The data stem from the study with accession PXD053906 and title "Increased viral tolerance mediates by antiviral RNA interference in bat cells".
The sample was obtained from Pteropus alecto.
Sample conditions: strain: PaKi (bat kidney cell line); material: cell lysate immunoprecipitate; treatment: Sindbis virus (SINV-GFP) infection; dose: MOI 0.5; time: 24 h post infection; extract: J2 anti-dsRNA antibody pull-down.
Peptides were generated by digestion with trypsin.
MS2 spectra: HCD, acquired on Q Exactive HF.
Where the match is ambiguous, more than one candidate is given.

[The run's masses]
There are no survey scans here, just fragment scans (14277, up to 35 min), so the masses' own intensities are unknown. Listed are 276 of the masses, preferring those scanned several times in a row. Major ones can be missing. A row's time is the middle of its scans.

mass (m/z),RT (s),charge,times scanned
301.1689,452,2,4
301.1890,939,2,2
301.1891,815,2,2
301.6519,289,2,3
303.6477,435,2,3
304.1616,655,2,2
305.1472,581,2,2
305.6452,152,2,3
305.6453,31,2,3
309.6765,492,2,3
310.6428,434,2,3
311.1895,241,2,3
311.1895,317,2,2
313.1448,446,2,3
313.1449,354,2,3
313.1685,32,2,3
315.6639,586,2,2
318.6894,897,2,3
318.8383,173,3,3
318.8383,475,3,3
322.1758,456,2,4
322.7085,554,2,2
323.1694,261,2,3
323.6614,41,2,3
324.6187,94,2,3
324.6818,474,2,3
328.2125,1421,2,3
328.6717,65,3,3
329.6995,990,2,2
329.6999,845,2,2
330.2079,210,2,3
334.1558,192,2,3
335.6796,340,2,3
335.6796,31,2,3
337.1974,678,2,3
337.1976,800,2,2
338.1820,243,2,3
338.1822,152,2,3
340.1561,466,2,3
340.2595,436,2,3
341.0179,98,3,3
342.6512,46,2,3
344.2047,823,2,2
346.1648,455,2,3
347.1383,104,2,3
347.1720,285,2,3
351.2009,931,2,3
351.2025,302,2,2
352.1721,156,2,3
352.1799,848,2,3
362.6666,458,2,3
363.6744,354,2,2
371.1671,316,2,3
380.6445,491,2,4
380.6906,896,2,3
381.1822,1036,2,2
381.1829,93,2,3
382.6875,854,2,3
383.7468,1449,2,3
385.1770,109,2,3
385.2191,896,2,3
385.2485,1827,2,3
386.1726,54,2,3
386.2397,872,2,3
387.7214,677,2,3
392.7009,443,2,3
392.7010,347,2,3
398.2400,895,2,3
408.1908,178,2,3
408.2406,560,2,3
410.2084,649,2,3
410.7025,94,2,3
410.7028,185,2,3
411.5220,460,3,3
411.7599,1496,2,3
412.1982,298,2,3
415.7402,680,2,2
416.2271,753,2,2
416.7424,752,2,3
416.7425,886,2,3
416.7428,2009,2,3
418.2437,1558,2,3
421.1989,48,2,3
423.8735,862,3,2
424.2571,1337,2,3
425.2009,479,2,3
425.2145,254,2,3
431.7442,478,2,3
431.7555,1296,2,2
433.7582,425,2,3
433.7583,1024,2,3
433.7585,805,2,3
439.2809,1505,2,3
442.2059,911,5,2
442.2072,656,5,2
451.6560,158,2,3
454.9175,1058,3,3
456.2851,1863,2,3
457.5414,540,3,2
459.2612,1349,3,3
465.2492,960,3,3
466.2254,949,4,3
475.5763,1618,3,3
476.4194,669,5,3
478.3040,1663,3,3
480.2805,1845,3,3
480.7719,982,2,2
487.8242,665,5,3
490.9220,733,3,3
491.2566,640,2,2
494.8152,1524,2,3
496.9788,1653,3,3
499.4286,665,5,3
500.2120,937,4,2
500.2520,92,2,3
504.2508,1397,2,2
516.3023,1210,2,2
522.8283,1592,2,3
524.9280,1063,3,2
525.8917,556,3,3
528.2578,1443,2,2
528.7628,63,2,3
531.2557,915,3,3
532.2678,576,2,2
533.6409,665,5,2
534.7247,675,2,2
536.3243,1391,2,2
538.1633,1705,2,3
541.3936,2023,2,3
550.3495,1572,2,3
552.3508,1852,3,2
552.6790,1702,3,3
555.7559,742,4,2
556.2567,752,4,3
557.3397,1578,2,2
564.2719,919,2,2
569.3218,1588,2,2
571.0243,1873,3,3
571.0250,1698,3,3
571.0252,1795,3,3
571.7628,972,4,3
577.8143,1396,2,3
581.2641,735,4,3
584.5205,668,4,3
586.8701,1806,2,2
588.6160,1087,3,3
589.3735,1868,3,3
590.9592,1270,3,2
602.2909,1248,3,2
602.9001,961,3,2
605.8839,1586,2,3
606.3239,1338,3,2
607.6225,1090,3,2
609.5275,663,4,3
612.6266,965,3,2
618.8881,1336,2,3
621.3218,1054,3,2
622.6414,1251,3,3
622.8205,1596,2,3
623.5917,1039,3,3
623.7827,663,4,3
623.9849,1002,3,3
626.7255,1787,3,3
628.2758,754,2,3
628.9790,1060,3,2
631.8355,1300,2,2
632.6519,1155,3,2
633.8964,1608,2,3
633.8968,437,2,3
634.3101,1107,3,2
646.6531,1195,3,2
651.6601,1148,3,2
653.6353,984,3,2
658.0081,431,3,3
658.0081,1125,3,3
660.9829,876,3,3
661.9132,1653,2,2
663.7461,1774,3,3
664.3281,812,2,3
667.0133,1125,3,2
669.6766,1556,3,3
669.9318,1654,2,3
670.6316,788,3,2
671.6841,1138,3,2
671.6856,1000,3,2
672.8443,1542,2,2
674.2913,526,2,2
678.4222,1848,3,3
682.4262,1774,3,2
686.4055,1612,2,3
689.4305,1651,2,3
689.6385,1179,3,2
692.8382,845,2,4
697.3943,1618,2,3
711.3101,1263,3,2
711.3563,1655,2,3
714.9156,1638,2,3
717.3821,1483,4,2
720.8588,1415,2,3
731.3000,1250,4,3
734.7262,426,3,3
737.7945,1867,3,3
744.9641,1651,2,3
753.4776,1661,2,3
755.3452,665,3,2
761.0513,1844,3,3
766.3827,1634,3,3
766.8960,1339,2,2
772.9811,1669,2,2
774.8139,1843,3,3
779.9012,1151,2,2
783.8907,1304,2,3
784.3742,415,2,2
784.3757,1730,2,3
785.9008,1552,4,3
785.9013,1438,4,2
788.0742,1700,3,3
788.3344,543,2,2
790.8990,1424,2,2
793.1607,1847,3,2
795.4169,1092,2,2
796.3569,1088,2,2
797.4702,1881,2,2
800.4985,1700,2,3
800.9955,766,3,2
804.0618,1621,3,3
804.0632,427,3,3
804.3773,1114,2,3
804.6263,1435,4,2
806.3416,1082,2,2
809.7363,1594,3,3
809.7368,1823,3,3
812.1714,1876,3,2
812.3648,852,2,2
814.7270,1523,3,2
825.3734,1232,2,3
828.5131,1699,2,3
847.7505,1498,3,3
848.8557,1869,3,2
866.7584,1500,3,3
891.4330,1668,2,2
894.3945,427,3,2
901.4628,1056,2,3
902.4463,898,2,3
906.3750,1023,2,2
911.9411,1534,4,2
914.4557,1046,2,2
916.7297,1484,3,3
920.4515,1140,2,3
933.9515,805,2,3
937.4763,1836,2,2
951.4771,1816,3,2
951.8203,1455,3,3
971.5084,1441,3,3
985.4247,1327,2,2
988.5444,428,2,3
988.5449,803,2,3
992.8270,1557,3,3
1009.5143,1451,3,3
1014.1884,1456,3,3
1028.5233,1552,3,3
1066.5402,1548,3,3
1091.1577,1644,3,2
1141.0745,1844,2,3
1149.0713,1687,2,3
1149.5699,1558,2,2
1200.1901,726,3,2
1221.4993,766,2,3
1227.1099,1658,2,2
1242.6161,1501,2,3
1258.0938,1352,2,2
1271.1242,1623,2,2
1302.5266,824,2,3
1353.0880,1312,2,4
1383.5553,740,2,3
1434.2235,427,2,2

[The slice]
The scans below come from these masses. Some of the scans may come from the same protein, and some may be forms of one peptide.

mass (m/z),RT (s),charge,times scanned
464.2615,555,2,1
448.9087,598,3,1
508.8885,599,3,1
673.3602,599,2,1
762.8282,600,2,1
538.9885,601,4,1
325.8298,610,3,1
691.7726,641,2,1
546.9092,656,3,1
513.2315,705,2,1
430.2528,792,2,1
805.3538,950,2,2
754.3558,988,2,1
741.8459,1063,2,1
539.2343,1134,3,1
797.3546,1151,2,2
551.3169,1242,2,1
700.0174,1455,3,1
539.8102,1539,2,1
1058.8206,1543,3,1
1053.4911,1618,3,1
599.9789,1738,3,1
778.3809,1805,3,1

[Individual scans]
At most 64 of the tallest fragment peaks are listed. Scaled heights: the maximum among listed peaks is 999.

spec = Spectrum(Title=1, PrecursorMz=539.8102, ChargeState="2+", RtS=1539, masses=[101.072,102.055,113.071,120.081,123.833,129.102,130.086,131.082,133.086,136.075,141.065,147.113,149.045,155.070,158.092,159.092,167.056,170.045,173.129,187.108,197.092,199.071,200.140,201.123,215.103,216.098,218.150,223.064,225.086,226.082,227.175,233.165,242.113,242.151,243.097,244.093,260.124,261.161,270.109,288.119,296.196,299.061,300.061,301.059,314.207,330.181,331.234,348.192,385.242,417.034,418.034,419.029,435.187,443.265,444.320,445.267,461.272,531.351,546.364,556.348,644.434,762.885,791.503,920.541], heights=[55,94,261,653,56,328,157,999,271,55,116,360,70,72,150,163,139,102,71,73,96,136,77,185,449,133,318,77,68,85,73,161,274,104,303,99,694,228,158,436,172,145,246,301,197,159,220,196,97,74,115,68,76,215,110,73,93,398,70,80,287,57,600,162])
Potential peptides:
* [+57.0215]-TEFLSLLAK | moderate
* TE[+57.0215]FLSLLAK | very low
Annotated peaks, assuming the first: 102.055 is imm. E | 120.081 is imm. F | 129.102 is y1-H2O | 130.086 is y1-NH3 | 131.082 is a1 | 147.113 is y1 | 200.140 is y2-H2O | 201.123 is y2-NH3 | 218.150 is y2 | 227.175 is internal-LL | 233.165 is internal-FL-CO | 260.124 is a2 | 261.161 is internal-FL | 270.109 is b2-H2O | 288.119 is b2 | 314.207 is y3-NH3 | 330.181 is internal-FLS-H2O | 331.234 is y3 | 348.192 is internal-FLS | 385.242 is internal-SLLA | 435.187 is b3 | 444.320 is y4 | 461.272 is internal-FLSL | 531.351 is y5 | 644.434 is y6 | 791.503 is y7 | 920.541 is y8

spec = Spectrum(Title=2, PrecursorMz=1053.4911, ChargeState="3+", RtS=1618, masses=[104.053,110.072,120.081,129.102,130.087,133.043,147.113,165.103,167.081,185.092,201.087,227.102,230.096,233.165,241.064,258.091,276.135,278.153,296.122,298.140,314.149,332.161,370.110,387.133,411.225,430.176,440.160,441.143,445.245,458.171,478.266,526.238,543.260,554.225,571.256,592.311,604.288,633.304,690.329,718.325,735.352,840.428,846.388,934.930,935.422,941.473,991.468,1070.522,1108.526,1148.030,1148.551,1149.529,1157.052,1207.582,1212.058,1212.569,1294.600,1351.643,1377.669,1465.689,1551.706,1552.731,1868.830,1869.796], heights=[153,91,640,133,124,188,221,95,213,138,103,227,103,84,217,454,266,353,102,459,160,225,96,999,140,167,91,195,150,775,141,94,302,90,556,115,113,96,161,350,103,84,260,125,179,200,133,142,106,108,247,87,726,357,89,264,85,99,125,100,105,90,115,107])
Potential peptides:
* C[+57.0215]PEALFQPSFLGMESSGIHETTFNSIMK | very high
Protein: a variant or close relative of Actin, cytoplasmic 1 (PAL_GLEAN10018968, L5L2F8)
Annotated peaks: 104.053 is imm. M | 110.072 is imm. H | 120.081 is imm. F | 129.102 is y1-H2O | 130.087 is y1-NH3 | 133.043 is a1 | 147.113 is y1 | 167.081 is internal-PS-H2O | 185.092 is internal-PS | 201.087 is internal-EA | 227.102 is internal-PE | 230.096 is a2 | 258.091 is b2 | 276.135 is internal-FQ | 278.153 is y2 | 298.140 is internal-PEA | 314.149 is internal-PSF-H2O | 332.161 is internal-PSF | 387.133 is b3 | 411.225 is internal-PEAL | 430.176 is a4 | 440.160 is b4-H2O | 445.245 is internal-PSFL | 458.171 is b4 | 478.266 is y4 | 543.260 is a5 | 571.256 is b5 | 592.311 is y5 | 604.288 is y10²⁺ | 633.304 is internal-PSFLGM | 690.329 is a6 | 718.325 is b6 | 840.428 is y7 | 846.388 is b7 | 934.930 is y17²⁺ | 941.473 is y8 | 991.468 is y18²⁺ | 1070.522 is y9 | 1108.526 is y20²⁺ | 1148.030 is y21-H2O²⁺ | 1148.551 is y21-NH3²⁺ | 1157.052 is y21²⁺ | 1207.582 is y10 | 1212.058 is y22-H2O²⁺ | 1212.569 is y22-NH3²⁺ | 1294.600 is y23²⁺ | 1377.669 is y12 | 1868.830 is y17

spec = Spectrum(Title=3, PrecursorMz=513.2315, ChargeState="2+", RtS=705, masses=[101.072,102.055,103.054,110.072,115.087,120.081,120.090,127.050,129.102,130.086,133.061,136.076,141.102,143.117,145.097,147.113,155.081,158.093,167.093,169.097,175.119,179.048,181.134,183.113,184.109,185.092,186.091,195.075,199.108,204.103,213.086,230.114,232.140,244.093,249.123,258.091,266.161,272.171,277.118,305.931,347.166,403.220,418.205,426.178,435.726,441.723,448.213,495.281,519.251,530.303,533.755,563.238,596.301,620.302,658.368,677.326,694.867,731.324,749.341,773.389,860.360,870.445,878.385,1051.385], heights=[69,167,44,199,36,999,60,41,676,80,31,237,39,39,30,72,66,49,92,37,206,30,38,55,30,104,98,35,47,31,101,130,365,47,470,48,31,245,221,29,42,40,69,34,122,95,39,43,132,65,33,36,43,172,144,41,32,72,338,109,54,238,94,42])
Potential peptides:
* FEETTADGR | very high
Protein: Fatty acid-binding protein, epidermal (PAL_GLEAN10019396, L5JSZ7)
Annotated peaks: 102.055 is imm. E | 120.081 is imm. F | 158.093 is y1-NH3 | 175.119 is y1 | 232.140 is y2 | 244.093 is internal-ADG | 249.123 is a2 | 277.118 is b2 | 347.166 is y3 | 418.205 is y4 | 519.251 is y5 | 620.302 is y6 | 731.324 is y7-H2O | 749.341 is y7 | 878.385 is y8

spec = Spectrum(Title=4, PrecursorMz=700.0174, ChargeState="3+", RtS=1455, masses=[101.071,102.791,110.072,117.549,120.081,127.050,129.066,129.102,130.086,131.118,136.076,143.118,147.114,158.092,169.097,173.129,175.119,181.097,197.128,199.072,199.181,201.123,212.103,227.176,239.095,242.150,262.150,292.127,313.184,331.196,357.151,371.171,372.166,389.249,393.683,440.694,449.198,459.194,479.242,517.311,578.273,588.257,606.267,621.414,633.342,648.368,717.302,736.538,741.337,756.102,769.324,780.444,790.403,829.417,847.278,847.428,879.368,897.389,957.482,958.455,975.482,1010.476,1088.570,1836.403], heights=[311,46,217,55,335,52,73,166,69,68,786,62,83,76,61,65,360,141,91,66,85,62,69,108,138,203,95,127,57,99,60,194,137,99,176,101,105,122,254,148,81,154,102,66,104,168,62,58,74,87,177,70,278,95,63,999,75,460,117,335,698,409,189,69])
Potential peptides:
* SFHSFYQLLQGGSEQTLR | very high
Protein: Unconventional myosin-Id (PAL_GLEAN10019886, L5JR20)
Annotated peaks: 101.071 is imm. Q | 110.072 is imm. H | 120.081 is imm. F | 136.076 is imm. Y | 158.092 is y1-NH3 | 175.119 is y1 | 199.181 is internal-LL-CO | 227.176 is internal-LL | 242.150 is internal-QL | 292.127 is internal-YQ | 372.166 is b3 | 389.249 is y3 | 449.198 is b7²⁺ | 459.194 is b4 | 479.242 is y9-H2O²⁺ | 517.311 is y4 | 578.273 is a5 | 588.257 is b5-H2O | 606.267 is b5 | 741.337 is a6 | 769.324 is b6 | 790.403 is y7 | 829.417 is y8-H2O | 847.428 is y8 | 879.368 is b7-H2O | 897.389 is b7 | 957.482 is y9-H2O | 958.455 is y9-NH3 | 975.482 is y9 | 1010.476 is b8 | 1088.570 is y10

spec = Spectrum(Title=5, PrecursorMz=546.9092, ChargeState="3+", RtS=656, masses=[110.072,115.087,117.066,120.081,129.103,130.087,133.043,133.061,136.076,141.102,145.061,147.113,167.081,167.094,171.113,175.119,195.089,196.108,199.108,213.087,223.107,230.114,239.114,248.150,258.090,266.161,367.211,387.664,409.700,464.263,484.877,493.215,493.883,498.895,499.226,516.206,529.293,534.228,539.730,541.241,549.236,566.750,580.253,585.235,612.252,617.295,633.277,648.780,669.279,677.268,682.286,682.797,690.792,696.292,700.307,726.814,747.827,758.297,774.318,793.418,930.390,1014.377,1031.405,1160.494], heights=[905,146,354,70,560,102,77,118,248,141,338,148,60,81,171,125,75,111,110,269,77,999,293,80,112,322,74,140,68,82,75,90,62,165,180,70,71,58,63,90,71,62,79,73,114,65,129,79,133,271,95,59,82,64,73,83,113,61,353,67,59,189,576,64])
Potential peptides: no reliable match

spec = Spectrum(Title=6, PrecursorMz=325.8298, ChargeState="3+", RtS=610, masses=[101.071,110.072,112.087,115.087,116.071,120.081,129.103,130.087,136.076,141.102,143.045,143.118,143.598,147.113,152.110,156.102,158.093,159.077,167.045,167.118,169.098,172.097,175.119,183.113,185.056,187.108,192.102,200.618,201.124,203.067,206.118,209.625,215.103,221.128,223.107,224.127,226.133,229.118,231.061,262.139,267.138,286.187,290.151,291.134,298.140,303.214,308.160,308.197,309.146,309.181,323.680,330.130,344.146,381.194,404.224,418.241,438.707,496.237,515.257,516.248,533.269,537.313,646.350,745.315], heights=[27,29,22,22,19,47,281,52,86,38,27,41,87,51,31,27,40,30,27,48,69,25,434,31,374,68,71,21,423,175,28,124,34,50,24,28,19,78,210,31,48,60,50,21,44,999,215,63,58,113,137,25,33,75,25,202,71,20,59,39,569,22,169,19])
Potential peptides:
* VDDIDDKR | very high
Annotated peaks: 112.087 is imm. R-NH3 | 143.598 is y2-NH3²⁺ | 152.110 is y2²⁺ | 158.093 is y1-NH3 | 175.119 is y1 | 187.108 is a2 | 200.618 is y3-H2O²⁺ | 201.124 is internal-DI-CO | 203.067 is internal-DD-CO | 209.625 is y3²⁺ | 215.103 is b2 | 229.118 is internal-DI | 231.061 is internal-DD | 267.138 is y4²⁺ | 286.187 is y2-NH3 | 303.214 is y2 | 323.680 is y5²⁺ | 330.130 is b3 | 344.146 is internal-DDI | 381.194 is y6²⁺ | 418.241 is y3 | 438.707 is y7²⁺ | 515.257 is y4-H2O | 533.269 is y4 | 646.350 is y5

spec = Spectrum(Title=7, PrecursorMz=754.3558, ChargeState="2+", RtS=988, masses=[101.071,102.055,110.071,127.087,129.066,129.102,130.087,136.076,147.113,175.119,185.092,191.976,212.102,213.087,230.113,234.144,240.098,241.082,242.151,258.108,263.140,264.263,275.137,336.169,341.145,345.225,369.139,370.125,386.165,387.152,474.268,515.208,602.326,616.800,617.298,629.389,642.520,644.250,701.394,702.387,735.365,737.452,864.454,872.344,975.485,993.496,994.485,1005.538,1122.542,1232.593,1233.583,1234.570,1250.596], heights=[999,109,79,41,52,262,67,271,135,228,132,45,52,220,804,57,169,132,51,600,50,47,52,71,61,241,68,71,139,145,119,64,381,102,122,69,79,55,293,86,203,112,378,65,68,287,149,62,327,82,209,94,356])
Potential peptides:
* AE[+57.0215]QEEYVQEGIR | low
* [+57.0215]-AEQEEYVQEGIR | very low
Annotated peaks, assuming the first: 101.071 is imm. Q | 102.055 is imm. E | 136.076 is imm. Y | 175.119 is y1 | 230.113 is a2 | 240.098 is b2-H2O | 258.108 is b2 | 263.140 is internal-YV | 345.225 is y3 | 369.139 is b3-NH3 | 386.165 is b3 | 387.152 is internal-QEE | 474.268 is y4 | 515.208 is b4 | 602.326 is y5 | 616.800 is y10-H2O²⁺ | 617.298 is y10-NH3²⁺ | 644.250 is b5 | 701.394 is y6 | 864.454 is y7 | 975.485 is y8-H2O | 993.496 is y8 | 1122.542 is y9 | 1232.593 is y10-H2O | 1233.583 is y10-NH3 | 1250.596 is y10

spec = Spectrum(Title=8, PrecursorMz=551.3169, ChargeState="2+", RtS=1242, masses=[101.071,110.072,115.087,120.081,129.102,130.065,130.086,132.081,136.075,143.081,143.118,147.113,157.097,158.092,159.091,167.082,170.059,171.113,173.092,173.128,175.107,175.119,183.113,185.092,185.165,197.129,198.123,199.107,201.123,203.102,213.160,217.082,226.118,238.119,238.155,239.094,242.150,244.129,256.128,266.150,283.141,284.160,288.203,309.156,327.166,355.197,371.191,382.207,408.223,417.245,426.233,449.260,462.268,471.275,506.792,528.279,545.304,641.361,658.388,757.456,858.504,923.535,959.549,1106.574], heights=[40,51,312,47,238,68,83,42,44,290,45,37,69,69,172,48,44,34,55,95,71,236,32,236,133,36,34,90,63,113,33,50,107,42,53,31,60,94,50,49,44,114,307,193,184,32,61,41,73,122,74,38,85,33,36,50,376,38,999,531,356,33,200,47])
Potential peptides:
* AATTVLQELR | very high
Protein: Double-stranded RNA-binding protein Staufen homolog 2 (PAL_GLEAN10019349, L5JV91)
Annotated peaks: 101.071 is imm. Q | 115.087 is a2 | 143.081 is b2 | 158.092 is y1-NH3 | 173.092 is internal-AT | 173.128 is internal-TV-CO | 175.107 is internal-TT-CO | 175.119 is y1 | 183.113 is internal-TV-H2O | 185.092 is internal-TT-H2O | 185.165 is internal-VL-CO | 201.123 is internal-TV | 203.102 is internal-TT | 213.160 is internal-VL | 226.118 is b3-H2O | 242.150 is internal-LQ | 244.129 is b3 | 288.203 is y2 | 327.166 is b4-H2O | 371.191 is internal-LQE | 417.245 is y3 | 426.233 is b5-H2O | 471.275 is y8-H2O²⁺ | 506.792 is y9-H2O²⁺ | 528.279 is y4-NH3 | 545.304 is y4 | 641.361 is y5-NH3 | 658.388 is y5 | 757.456 is y6 | 858.504 is y7 | 959.549 is y8

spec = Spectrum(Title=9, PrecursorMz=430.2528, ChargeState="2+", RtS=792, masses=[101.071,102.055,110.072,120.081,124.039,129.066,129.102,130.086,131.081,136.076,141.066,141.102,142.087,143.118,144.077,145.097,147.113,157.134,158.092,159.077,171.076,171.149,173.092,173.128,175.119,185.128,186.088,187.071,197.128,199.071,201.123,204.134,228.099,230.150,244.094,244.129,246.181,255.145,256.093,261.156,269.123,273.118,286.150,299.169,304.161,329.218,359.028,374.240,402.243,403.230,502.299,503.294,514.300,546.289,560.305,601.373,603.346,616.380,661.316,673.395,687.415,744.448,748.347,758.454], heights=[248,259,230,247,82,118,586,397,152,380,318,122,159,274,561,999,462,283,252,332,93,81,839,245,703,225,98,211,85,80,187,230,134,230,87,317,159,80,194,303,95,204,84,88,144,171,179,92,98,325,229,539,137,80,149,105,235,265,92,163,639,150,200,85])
Potential peptides:
* TAAITVQR | very high
Protein: Unconventional myosin-Va (PAL_GLEAN10023462, L5K3U0)
Annotated peaks: 101.071 is imm. Q | 145.097 is a2 | 158.092 is y1-NH3 | 173.092 is b2 | 175.119 is y1 | 244.129 is b3 | 286.150 is y2-NH3 | 402.243 is y3 | 503.294 is y4 | 616.380 is y5 | 687.415 is y6 | 758.454 is y7

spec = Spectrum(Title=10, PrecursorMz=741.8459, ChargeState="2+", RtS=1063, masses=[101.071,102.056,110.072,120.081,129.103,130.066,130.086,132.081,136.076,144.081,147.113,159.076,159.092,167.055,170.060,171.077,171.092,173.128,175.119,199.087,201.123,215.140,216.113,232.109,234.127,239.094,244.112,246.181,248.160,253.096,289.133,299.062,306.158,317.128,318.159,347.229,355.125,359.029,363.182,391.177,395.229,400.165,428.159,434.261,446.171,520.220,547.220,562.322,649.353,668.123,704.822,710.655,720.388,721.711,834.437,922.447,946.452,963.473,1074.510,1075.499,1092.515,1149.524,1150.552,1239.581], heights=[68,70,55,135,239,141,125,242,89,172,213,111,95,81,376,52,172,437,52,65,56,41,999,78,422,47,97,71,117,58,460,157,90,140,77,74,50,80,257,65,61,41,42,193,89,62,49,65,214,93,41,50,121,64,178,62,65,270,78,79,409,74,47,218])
Potential peptides:
* [+57.0215]-WFEENASQSTVK | high
Protein: Interleukin enhancer-binding factor 2 (PAL_GLEAN10005487, L5JU44)
Annotated peaks: 101.071 is imm. Q | 102.056 is imm. E | 120.081 is imm. F | 129.103 is y1-H2O | 130.086 is y1-NH3 | 147.113 is y1 | 159.076 is internal-AS | 159.092 is imm. W | 173.128 is internal-TV-CO | 201.123 is internal-TV | 216.113 is a1 | 244.112 is b1 | 246.181 is y2 | 347.229 is y3 | 363.182 is a2 | 391.177 is b2 | 434.261 is y4 | 520.220 is b3 | 562.322 is y5 | 649.353 is y6 | 720.388 is y7 | 834.437 is y8 | 946.452 is y9-NH3 | 963.473 is y9 | 1074.510 is y10-H2O | 1075.499 is y10-NH3 | 1092.515 is y10 | 1239.581 is y11

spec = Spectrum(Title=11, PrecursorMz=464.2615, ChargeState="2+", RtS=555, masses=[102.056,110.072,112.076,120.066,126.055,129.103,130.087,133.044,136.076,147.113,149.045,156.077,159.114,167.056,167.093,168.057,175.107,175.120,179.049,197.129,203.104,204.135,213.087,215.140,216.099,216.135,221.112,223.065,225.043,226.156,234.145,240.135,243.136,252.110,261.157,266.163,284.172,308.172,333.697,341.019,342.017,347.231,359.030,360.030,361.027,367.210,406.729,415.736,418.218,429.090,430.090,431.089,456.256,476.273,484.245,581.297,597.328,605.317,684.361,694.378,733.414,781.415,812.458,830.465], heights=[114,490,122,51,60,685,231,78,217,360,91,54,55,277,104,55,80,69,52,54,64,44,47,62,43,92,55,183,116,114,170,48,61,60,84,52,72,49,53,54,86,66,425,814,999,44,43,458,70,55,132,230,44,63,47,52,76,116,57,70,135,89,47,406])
Potential peptides:
* KEPEPISK | high
Protein: Protein SGT1 (PAL_GLEAN10020505, L5KDB6)
Annotated peaks: 102.056 is imm. E | 129.103 is y1-H2O | 130.087 is y1-NH3 | 147.113 is y1 | 216.135 is y2-H2O | 234.145 is y2 | 240.135 is b2-H2O | 347.231 is y3 | 484.245 is b4 | 581.297 is b5 | 694.378 is b6 | 781.415 is b7

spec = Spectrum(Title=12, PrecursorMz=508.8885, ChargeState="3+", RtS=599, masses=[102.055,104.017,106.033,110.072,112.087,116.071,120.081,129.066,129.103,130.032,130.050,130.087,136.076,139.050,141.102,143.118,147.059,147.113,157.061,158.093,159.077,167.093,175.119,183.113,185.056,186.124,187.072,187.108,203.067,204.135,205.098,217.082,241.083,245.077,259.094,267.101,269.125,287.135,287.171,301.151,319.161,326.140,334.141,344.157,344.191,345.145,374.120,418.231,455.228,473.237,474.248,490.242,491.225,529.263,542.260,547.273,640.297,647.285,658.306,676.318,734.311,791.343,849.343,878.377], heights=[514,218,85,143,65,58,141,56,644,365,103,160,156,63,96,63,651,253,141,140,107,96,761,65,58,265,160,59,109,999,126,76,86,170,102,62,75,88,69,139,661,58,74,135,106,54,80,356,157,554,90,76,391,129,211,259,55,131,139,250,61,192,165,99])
Potential peptides:
* KGTGEC[+71.0371]SDEEVDGK | high
Protein: Myosin-9 (PAL_GLEAN10015410, L5KG11)
Annotated peaks: 102.055 is imm. E | 129.103 is y1-H2O | 130.087 is y1-NH3 | 147.113 is y1 | 159.077 is internal-GT | 185.056 is internal-SD-H2O | 186.124 is b2 | 187.072 is internal-GE | 187.108 is y2-NH3 | 203.067 is internal-SD | 204.135 is y2 | 217.082 is internal-DE-CO | 241.083 is internal-EE-H2O | 245.077 is internal-DE | 259.094 is internal-EE | 287.171 is b3 | 301.151 is y3-H2O | 319.161 is y3 | 344.191 is b4 | 374.120 is internal-DEE | 418.231 is y4 | 455.228 is b5-H2O | 473.237 is b5 | 529.263 is y5-H2O | 547.273 is y5 | 647.285 is b6 | 658.306 is y6-H2O | 676.318 is y6 | 734.311 is b7 | 791.343 is y7 | 849.343 is b8 | 878.377 is y8

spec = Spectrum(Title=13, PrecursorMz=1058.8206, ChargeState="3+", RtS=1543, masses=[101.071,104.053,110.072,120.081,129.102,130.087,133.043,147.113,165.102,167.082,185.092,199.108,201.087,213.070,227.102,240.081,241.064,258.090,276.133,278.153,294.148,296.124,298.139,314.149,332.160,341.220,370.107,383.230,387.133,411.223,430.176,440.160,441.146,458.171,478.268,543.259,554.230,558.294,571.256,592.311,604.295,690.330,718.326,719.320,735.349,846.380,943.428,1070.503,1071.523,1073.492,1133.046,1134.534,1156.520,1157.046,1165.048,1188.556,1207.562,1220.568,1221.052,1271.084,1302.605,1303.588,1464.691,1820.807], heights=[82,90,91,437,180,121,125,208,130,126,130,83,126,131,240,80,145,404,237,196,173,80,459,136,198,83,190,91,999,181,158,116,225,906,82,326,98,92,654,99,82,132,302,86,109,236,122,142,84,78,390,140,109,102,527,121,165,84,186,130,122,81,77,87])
Against scan 2, the neutral mass is about 15.99 Da heavier. The peaks in common include scan 2's b7, y1, y2, y4, y5, y9, y10 and y10²⁺. Shifted by that mass, divided by the ion's charge: that scan's y21²⁺ to 1165.048, y23²⁺ to 1302.605.
Potential peptides:
* C[+57.0215]PEALFQPSFLGM[+15.9949]ESSGIHETTFNSIMK | very high
Protein: a variant or close relative of Actin, cytoplasmic 1 (PAL_GLEAN10018968, L5L2F8)
Annotated peaks: 101.071 is imm. Q | 104.053 is imm. M | 110.072 is imm. H | 120.081 is imm. F | 129.102 is y1-H2O | 130.087 is y1-NH3 | 133.043 is a1 | 147.113 is y1 | 167.082 is internal-PS-H2O | 185.092 is internal-PS | 199.108 is internal-PE-CO | 201.087 is internal-EA | 227.102 is internal-PE | 240.081 is b2-H2O | 258.090 is b2 | 276.133 is internal-FQ | 278.153 is y2 | 298.139 is internal-PEA | 314.149 is internal-PSF-H2O | 332.160 is internal-PSF | 387.133 is b3 | 411.223 is internal-PEAL | 430.176 is a4 | 440.160 is b4-H2O | 458.171 is b4 | 478.268 is y4 | 543.259 is a5 | 558.294 is internal-PEALF | 571.256 is b5 | 592.311 is y5 | 604.295 is y10²⁺ | 690.330 is a6 | 718.326 is b6 | 846.380 is b7 | 943.428 is b8 | 1070.503 is y9 | 1133.046 is y21-CH4SO²⁺ | 1156.520 is y21-NH3²⁺ | 1165.048 is y21²⁺ | 1207.562 is y10 | 1220.568 is y22-NH3²⁺ | 1302.605 is y23²⁺ | 1464.691 is y13

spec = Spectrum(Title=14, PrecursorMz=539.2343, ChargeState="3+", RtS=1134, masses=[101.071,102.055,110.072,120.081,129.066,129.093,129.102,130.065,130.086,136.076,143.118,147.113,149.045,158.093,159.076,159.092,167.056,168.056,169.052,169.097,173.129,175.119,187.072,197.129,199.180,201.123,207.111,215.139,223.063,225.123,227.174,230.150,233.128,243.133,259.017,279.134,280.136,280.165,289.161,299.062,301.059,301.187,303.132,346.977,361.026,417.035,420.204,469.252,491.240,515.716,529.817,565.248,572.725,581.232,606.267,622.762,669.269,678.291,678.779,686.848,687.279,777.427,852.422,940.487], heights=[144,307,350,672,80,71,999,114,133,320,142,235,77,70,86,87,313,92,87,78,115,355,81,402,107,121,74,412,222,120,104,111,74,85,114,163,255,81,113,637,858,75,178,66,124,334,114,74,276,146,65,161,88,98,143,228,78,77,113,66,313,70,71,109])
Potential peptides:
* ELEDVTETADAMNR with a sodium ion in place of a proton (+21.982 Da) (unlocalised) | high
Protein: Myosin-9 (PAL_GLEAN10015410, L5KG11)
Annotated peaks: 102.055 is a1 | 158.093 is y1-NH3 | 175.119 is y1 | 215.139 is a2 | 225.123 is b2-H2O | 243.133 is b2 | 289.161 is y2 | 420.204 is y3 | 491.240 is y4 | 515.716 is y9²⁺ | 565.248 is y10²⁺ | 606.267 is y5 | 622.762 is y11²⁺ | 687.279 is y12²⁺

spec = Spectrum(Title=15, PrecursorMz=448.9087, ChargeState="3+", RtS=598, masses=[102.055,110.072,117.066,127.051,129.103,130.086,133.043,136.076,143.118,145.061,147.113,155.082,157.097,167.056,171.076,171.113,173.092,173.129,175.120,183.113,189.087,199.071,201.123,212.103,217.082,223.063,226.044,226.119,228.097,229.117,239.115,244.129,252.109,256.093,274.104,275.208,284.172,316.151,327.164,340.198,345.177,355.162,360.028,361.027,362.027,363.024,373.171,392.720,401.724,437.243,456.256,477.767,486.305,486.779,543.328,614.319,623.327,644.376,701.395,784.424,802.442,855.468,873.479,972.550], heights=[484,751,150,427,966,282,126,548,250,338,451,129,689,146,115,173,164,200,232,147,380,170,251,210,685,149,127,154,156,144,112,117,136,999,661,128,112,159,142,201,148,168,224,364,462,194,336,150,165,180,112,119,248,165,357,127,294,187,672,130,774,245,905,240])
Potential peptides:
* VGSEVATGTGPNKK | very high
Protein: Double-stranded RNA-binding protein Staufen homolog 2 (PAL_GLEAN10019349, L5JV91)
Annotated peaks: 102.055 is imm. E | 117.066 is internal-GS-CO | 127.051 is internal-GS-H2O | 129.103 is a2 | 130.086 is y1-NH3 | 143.118 is internal-VA-CO | 145.061 is internal-GS | 147.113 is y1 | 155.082 is internal-GP | 157.097 is b2 | 171.113 is internal-VA | 173.092 is internal-AT | 189.087 is internal-SE-CO | 199.071 is internal-SE-H2O | 201.123 is internal-EV-CO | 212.103 is internal-PN | 217.082 is internal-SE | 226.119 is b3-H2O | 229.117 is internal-EV | 244.129 is b3 | 256.093 is internal-GSE-H2O | 274.104 is internal-GSE | 275.208 is y2 | 316.151 is internal-SEV | 340.198 is internal-PNK | 345.177 is a4 | 355.162 is b4-H2O | 373.171 is b4 | 392.720 is y8-H2O²⁺ | 401.724 is y8²⁺ | 437.243 is y9²⁺ | 486.305 is y4 | 486.779 is y10²⁺ | 543.328 is y5 | 614.319 is y13-H2O²⁺ | 623.327 is y13²⁺ | 644.376 is y6 | 701.395 is y7 | 802.442 is y8 | 855.468 is y9-H2O | 873.479 is y9 | 972.550 is y10

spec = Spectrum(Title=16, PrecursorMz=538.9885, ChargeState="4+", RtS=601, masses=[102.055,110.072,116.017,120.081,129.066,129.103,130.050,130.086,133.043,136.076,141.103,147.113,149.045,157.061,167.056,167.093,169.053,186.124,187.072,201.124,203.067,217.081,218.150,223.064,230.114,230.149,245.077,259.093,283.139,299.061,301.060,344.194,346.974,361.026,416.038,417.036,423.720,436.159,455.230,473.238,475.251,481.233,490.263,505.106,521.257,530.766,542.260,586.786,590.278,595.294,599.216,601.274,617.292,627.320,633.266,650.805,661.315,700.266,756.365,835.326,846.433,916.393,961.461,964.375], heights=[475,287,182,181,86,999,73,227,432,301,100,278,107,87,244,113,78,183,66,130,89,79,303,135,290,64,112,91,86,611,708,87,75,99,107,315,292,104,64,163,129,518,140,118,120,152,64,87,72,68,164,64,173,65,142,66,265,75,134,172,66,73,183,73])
Relative to scan 12, this peptide measures about 628.28 Da heavier. Recurring here: that scan's b2, b4, b5 and y1.
Potential peptides:
* KGTGEC[+57.0215]SDEEVDGKADGAEAK | very high
Protein: Myosin-9 (PAL_GLEAN10015410, L5KG11)
Annotated peaks: 102.055 is imm. E | 129.103 is y1-H2O | 130.086 is y1-NH3 | 133.043 is imm. C(cam) | 147.113 is y1 | 186.124 is b2 | 201.124 is y2-NH3 | 218.150 is y2 | 344.194 is b4 | 423.720 is y9²⁺ | 455.230 is b5-H2O | 473.238 is b5 | 475.251 is y5 | 481.233 is y10²⁺ | 530.766 is y11²⁺ | 590.278 is y6 | 595.294 is y12²⁺ | 633.266 is b6 | 650.805 is y13-H2O²⁺ | 661.315 is y7 | 835.326 is b8 | 846.433 is y9 | 961.461 is y10 | 964.375 is b9

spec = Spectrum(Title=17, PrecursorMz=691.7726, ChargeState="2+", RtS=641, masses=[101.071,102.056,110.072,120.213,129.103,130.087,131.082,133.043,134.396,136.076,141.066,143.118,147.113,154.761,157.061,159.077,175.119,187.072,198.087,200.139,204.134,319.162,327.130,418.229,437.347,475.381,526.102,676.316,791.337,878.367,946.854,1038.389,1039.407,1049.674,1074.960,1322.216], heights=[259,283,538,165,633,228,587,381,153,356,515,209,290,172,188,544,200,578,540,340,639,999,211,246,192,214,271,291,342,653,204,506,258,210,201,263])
Relative to scan 12, this peptide measures about 142.11 Da lighter. Recurring here: scan 12's y1, y2, y3, y4, y6, y7 and y8.
Potential peptides:
* GTGEC[+57.0215]SDEEVDGK | very high
Protein: Myosin-9 (PAL_GLEAN10015410, L5KG11)
Annotated peaks: 102.056 is imm. E | 129.103 is y1-H2O | 130.087 is y1-NH3 | 131.082 is a2 | 133.043 is imm. C(cam) | 141.066 is b2-H2O | 147.113 is y1 | 159.077 is b2 | 187.072 is internal-GE | 198.087 is b3-H2O | 204.134 is y2 | 319.162 is y3 | 327.130 is b4-H2O | 418.229 is y4 | 676.316 is y6 | 791.337 is y7 | 878.367 is y8 | 1038.389 is y9

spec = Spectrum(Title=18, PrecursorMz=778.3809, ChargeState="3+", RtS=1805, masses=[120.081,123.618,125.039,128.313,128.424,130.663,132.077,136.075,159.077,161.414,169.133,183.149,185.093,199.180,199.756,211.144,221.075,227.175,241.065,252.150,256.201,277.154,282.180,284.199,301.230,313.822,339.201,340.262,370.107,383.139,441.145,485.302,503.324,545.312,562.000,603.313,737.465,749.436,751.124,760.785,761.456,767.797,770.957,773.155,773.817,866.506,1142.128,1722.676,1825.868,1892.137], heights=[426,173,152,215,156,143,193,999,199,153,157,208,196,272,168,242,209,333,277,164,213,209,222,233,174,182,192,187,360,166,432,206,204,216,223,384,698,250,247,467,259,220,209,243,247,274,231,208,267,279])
Potential peptides: no reliable match

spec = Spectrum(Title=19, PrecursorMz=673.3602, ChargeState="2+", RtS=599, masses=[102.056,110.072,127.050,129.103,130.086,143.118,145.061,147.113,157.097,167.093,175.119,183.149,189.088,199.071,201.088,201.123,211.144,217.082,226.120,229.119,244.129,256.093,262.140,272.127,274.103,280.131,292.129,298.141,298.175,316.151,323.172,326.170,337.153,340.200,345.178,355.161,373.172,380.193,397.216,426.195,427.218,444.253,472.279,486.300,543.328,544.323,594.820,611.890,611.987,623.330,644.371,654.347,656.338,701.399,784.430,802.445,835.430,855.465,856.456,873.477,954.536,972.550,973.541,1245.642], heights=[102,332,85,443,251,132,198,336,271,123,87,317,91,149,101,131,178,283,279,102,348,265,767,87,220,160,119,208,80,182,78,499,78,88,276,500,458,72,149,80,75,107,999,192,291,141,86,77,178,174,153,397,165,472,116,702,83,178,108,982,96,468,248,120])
Potential peptides:
* VGSEVATGTGPNKK isolated at M+1 | very high
Protein: Double-stranded RNA-binding protein Staufen homolog 2 (PAL_GLEAN10019349, L5JV91)
Annotated peaks: 102.056 is imm. E | 127.050 is internal-GS-H2O | 129.103 is a2 | 130.086 is y1-NH3 | 145.061 is internal-GS | 147.113 is y1 | 157.097 is b2 | 189.088 is internal-SE-CO | 199.071 is internal-SE-H2O | 201.123 is internal-EV-CO | 217.082 is internal-SE | 226.120 is b3-H2O | 229.119 is internal-EV | 244.129 is b3 | 256.093 is internal-GSE-H2O | 274.103 is internal-GSE | 298.141 is internal-SEV-H2O | 316.151 is internal-SEV | 340.200 is internal-PNK | 345.178 is a4 | 355.161 is b4-H2O | 373.172 is b4 | 486.300 is y4 | 543.328 is y5 | 594.820 is y12²⁺ | 623.330 is y13²⁺ | 644.371 is y6 | 701.399 is y7 | 784.430 is y8-H2O | 802.445 is y8 | 855.465 is y9-H2O | 856.456 is y9-NH3 | 873.477 is y9 | 954.536 is y10-H2O | 972.550 is y10 | 1245.642 is y13

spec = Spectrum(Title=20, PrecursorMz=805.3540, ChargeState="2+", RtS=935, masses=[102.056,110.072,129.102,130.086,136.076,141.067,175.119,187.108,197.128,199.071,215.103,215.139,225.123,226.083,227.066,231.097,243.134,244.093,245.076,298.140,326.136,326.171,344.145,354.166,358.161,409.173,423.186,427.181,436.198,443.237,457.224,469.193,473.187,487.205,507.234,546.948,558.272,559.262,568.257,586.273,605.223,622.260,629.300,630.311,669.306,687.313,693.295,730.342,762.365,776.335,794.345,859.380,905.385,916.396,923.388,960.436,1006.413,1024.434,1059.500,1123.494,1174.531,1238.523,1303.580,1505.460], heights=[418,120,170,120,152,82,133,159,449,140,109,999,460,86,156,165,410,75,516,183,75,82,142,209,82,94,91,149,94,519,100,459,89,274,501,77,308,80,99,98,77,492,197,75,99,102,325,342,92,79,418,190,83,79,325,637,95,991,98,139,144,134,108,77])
Potential peptides:
* ELEDVTETADAM[+15.9949]NR | very high
Protein: Myosin-9 (PAL_GLEAN10015410, L5KG11)
Annotated peaks: 102.056 is a1 | 175.119 is y1 | 187.108 is internal-DV-CO | 215.103 is internal-DV | 215.139 is a2 | 225.123 is b2-H2O | 227.066 is internal-ED-H2O | 231.097 is internal-TE | 243.134 is b2 | 245.076 is internal-ED | 326.136 is internal-EDV-H2O | 344.145 is internal-EDV | 354.166 is b3-H2O | 358.161 is internal-LED | 436.198 is y3 | 443.237 is y4-CH4SO | 469.193 is b4-H2O | 487.205 is b4 | 507.234 is y4 | 568.257 is b5-H2O | 586.273 is b5 | 605.223 is y5-NH3 | 622.260 is y5 | 629.300 is y6-CH4SO | 669.306 is b6-H2O | 687.313 is b6 | 693.295 is y6 | 730.342 is y7-CH4SO | 776.335 is y7-H2O | 794.345 is y7 | 905.385 is y8-H2O | 923.388 is y8 | 960.436 is y9-CH4SO | 1006.413 is y9-H2O | 1024.434 is y9 | 1059.500 is y10-CH4SO | 1123.494 is y10 | 1174.531 is y11-CH4SO | 1238.523 is y11 | 1303.580 is y12-CH4SO

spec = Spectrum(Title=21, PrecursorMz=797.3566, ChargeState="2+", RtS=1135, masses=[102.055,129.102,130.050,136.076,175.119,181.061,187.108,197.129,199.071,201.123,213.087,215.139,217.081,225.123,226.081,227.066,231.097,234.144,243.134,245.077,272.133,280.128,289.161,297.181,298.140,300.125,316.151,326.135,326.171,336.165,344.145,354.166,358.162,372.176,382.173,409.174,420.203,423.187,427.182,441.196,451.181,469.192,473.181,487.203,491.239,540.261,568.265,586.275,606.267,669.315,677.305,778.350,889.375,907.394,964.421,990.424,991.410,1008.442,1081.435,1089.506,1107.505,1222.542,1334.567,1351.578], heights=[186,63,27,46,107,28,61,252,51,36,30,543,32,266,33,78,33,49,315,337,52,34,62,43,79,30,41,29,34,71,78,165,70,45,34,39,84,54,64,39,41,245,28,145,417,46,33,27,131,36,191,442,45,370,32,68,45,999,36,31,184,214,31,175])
Relative to scan 20, this peptide measures about 15.99 Da lighter. The peaks in common include scan 20's b2, b4, b5 and y1. Moved by the same mass: scan 20's y3 to 420.203, y4 to 491.239, y5 to 606.267, y6 to 677.305, y7 to 778.350.
Potential peptides:
* ELEDVTETADAMNR | very high
Protein: Myosin-9 (PAL_GLEAN10015410, L5KG11)
Annotated peaks: 102.055 is a1 | 175.119 is y1 | 201.123 is internal-VT | 213.087 is internal-TE-H2O | 215.139 is a2 | 217.081 is internal-ED-CO | 225.123 is b2-H2O | 227.066 is internal-ED-H2O | 231.097 is internal-TE | 243.134 is b2 | 245.077 is internal-ED | 272.133 is y2-NH3 | 289.161 is y2 | 298.140 is internal-DVT-H2O | 316.151 is internal-DVT | 326.135 is internal-EDV-H2O | 344.145 is internal-EDV | 354.166 is b3-H2O | 358.162 is internal-LED | 372.176 is b3 | 420.203 is y3 | 469.192 is b4-H2O | 487.203 is b4 | 491.239 is y4 | 568.265 is b5-H2O | 586.275 is b5 | 606.267 is y5 | 669.315 is b6-H2O | 677.305 is y6 | 778.350 is y7 | 889.375 is y8-H2O | 907.394 is y8 | 990.424 is y9-H2O | 991.410 is y9-NH3 | 1008.442 is y9 | 1089.506 is y10-H2O | 1107.505 is y10 | 1222.542 is y11 | 1351.578 is y12

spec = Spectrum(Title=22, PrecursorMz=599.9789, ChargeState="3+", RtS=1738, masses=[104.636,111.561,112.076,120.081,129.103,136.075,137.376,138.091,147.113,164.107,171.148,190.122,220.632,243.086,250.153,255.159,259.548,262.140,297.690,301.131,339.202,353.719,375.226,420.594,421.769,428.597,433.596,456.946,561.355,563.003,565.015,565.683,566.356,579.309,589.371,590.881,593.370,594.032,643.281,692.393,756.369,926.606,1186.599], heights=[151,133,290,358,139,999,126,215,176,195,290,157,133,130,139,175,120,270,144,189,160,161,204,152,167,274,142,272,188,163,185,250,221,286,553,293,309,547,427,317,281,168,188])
Potential peptides:
* HYAGDVIYSVIGFIDK isolated at M+1 | very high
Protein: Unconventional myosin-Id (PAL_GLEAN10019886, L5JR20)
Annotated peaks: 120.081 is imm. F | 129.103 is y1-H2O | 136.075 is imm. Y | 147.113 is y1 | 262.140 is y2 | 301.131 is b2 | 375.226 is y3 | 579.309 is y5 | 643.281 is b6 | 692.393 is y6 | 756.369 is b7

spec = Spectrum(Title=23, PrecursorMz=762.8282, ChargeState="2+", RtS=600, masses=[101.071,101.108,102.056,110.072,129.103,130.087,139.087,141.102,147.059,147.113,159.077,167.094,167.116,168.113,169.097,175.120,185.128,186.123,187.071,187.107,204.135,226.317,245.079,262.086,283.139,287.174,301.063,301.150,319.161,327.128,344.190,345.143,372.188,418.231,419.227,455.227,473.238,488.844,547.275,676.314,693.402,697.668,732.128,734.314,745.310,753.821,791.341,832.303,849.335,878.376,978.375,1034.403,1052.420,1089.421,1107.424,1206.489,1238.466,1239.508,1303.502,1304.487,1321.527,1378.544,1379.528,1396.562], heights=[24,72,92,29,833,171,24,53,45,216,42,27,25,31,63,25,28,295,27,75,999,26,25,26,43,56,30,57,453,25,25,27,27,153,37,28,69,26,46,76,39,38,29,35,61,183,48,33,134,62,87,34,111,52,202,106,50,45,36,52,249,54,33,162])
Same neutral mass as scan 12, in a different charge state and at about the same time. Shared peaks include scan 12's y1, y2, y3, y4, y5, y6, y7 and y8.
Potential peptides:
* KGTGEC[+71.0371]SDEEVDGK | high
Protein: Myosin-9 (PAL_GLEAN10015410, L5KG11)
Annotated peaks: 101.108 is a1 | 102.056 is imm. E | 129.103 is y1-H2O | 130.087 is y1-NH3 | 147.113 is y1 | 159.077 is internal-GT | 168.113 is b2-H2O | 169.097 is b2-NH3 | 186.123 is b2 | 187.071 is internal-GE | 187.107 is y2-NH3 | 204.135 is y2 | 245.079 is internal-DE | 262.086 is internal-C[+71.0371]S | 287.174 is b3 | 301.150 is y3-H2O | 319.161 is y3 | 344.190 is b4 | 345.143 is internal-GTGE | 418.231 is y4 | 455.227 is b5-H2O | 473.238 is b5 | 547.275 is y5 | 676.314 is y6 | 734.314 is b7 | 753.821 is prec-H2O²⁺ | 791.341 is y7 | 832.303 is b8-NH3 | 849.335 is b8 | 878.376 is y8 | 978.375 is b9 | 1034.403 is y9-H2O | 1052.420 is y9 | 1089.421 is b10-H2O | 1107.424 is b10 | 1206.489 is b11 | 1238.466 is y11 | 1303.502 is b12-H2O | 1304.487 is b12-NH3 | 1321.527 is b12 | 1378.544 is b13 | 1379.528 is y13-NH3 | 1396.562 is y13

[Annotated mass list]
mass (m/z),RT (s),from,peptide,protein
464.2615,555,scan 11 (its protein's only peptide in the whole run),KEPEPISK,Protein SGT1 (L5KDB6) (rests on one peptide)
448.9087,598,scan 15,VGSEVATGTGPNKK,Double-stranded RNA-binding protein Staufen homolog 2 (L5JV91)
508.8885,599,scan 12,KGTGEC[+71.0371]SDEEVDGK,Myosin-9 (L5KG11)
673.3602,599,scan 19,VGSEVATGTGPNKK isolated at M+1,Double-stranded RNA-binding protein Staufen homolog 2 (L5JV91)
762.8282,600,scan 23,KGTGEC[+71.0371]SDEEVDGK,Myosin-9 (L5KG11)
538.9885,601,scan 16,KGTGEC[+57.0215]SDEEVDGKADGAEAK,Myosin-9 (L5KG11)
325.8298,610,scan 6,VDDIDDKR,-
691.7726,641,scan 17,GTGEC[+57.0215]SDEEVDGK,Myosin-9 (L5KG11)
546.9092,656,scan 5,unknown,-
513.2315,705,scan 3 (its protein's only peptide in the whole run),FEETTADGR,"Fatty acid-binding protein, epidermal (L5JSZ7) (rests on one peptide)"
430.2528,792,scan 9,TAAITVQR,Unconventional myosin-Va (L5K3U0)
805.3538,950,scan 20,ELEDVTETADAM[+15.9949]NR,Myosin-9 (L5KG11)
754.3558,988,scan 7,AE[+57.0215]QEEYVQEGIR (site uncertain),-
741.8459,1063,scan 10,[+57.0215]-WFEENASQSTVK,Interleukin enhancer-binding factor 2 (L5JU44)
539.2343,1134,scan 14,"ELEDVTETADAMNR plus a sodium ion in place of a proton (+21.982 Da), site not determined",Myosin-9 (L5KG11)
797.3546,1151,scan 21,ELEDVTETADAMNR,Myosin-9 (L5KG11)
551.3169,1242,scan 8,AATTVLQELR,Double-stranded RNA-binding protein Staufen homolog 2 (L5JV91)
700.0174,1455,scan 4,SFHSFYQLLQGGSEQTLR,Unconventional myosin-Id (L5JR20)
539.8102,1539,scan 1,[+57.0215]-TEFLSLLAK (site uncertain),-
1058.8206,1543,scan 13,C[+57.0215]PEALFQPSFLGM[+15.9949]ESSGIHETTFNSIMK,"a variant or close relative of Actin, cytoplasmic 1 (L5L2F8)"
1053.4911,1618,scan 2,C[+57.0215]PEALFQPSFLGMESSGIHETTFNSIMK,"a variant or close relative of Actin, cytoplasmic 1 (L5L2F8)"
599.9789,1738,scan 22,HYAGDVIYSVIGFIDK isolated at M+1,Unconventional myosin-Id (L5JR20)
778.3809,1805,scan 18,unknown,-

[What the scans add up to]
- Scans 4 and 22: 2 peptides of Unconventional myosin-Id (PAL_GLEAN10019886, L5JR20). These scans cover residues 193-210 and 500-515 of its 926 residues.
- Scans 8, 15 and 19: 2 peptides of Double-stranded RNA-binding protein Staufen homolog 2 (PAL_GLEAN10019349, L5JV91). These scans cover residues 264-273 and 346-359 of its 510 residues.
- Scans 12, 14, 16, 17, 20, 21 and 23: 4 peptides of Myosin-9 (PAL_GLEAN10015410, L5KG11). These scans cover residues 1920-1933 and 1958-1978 of its 1981 residues.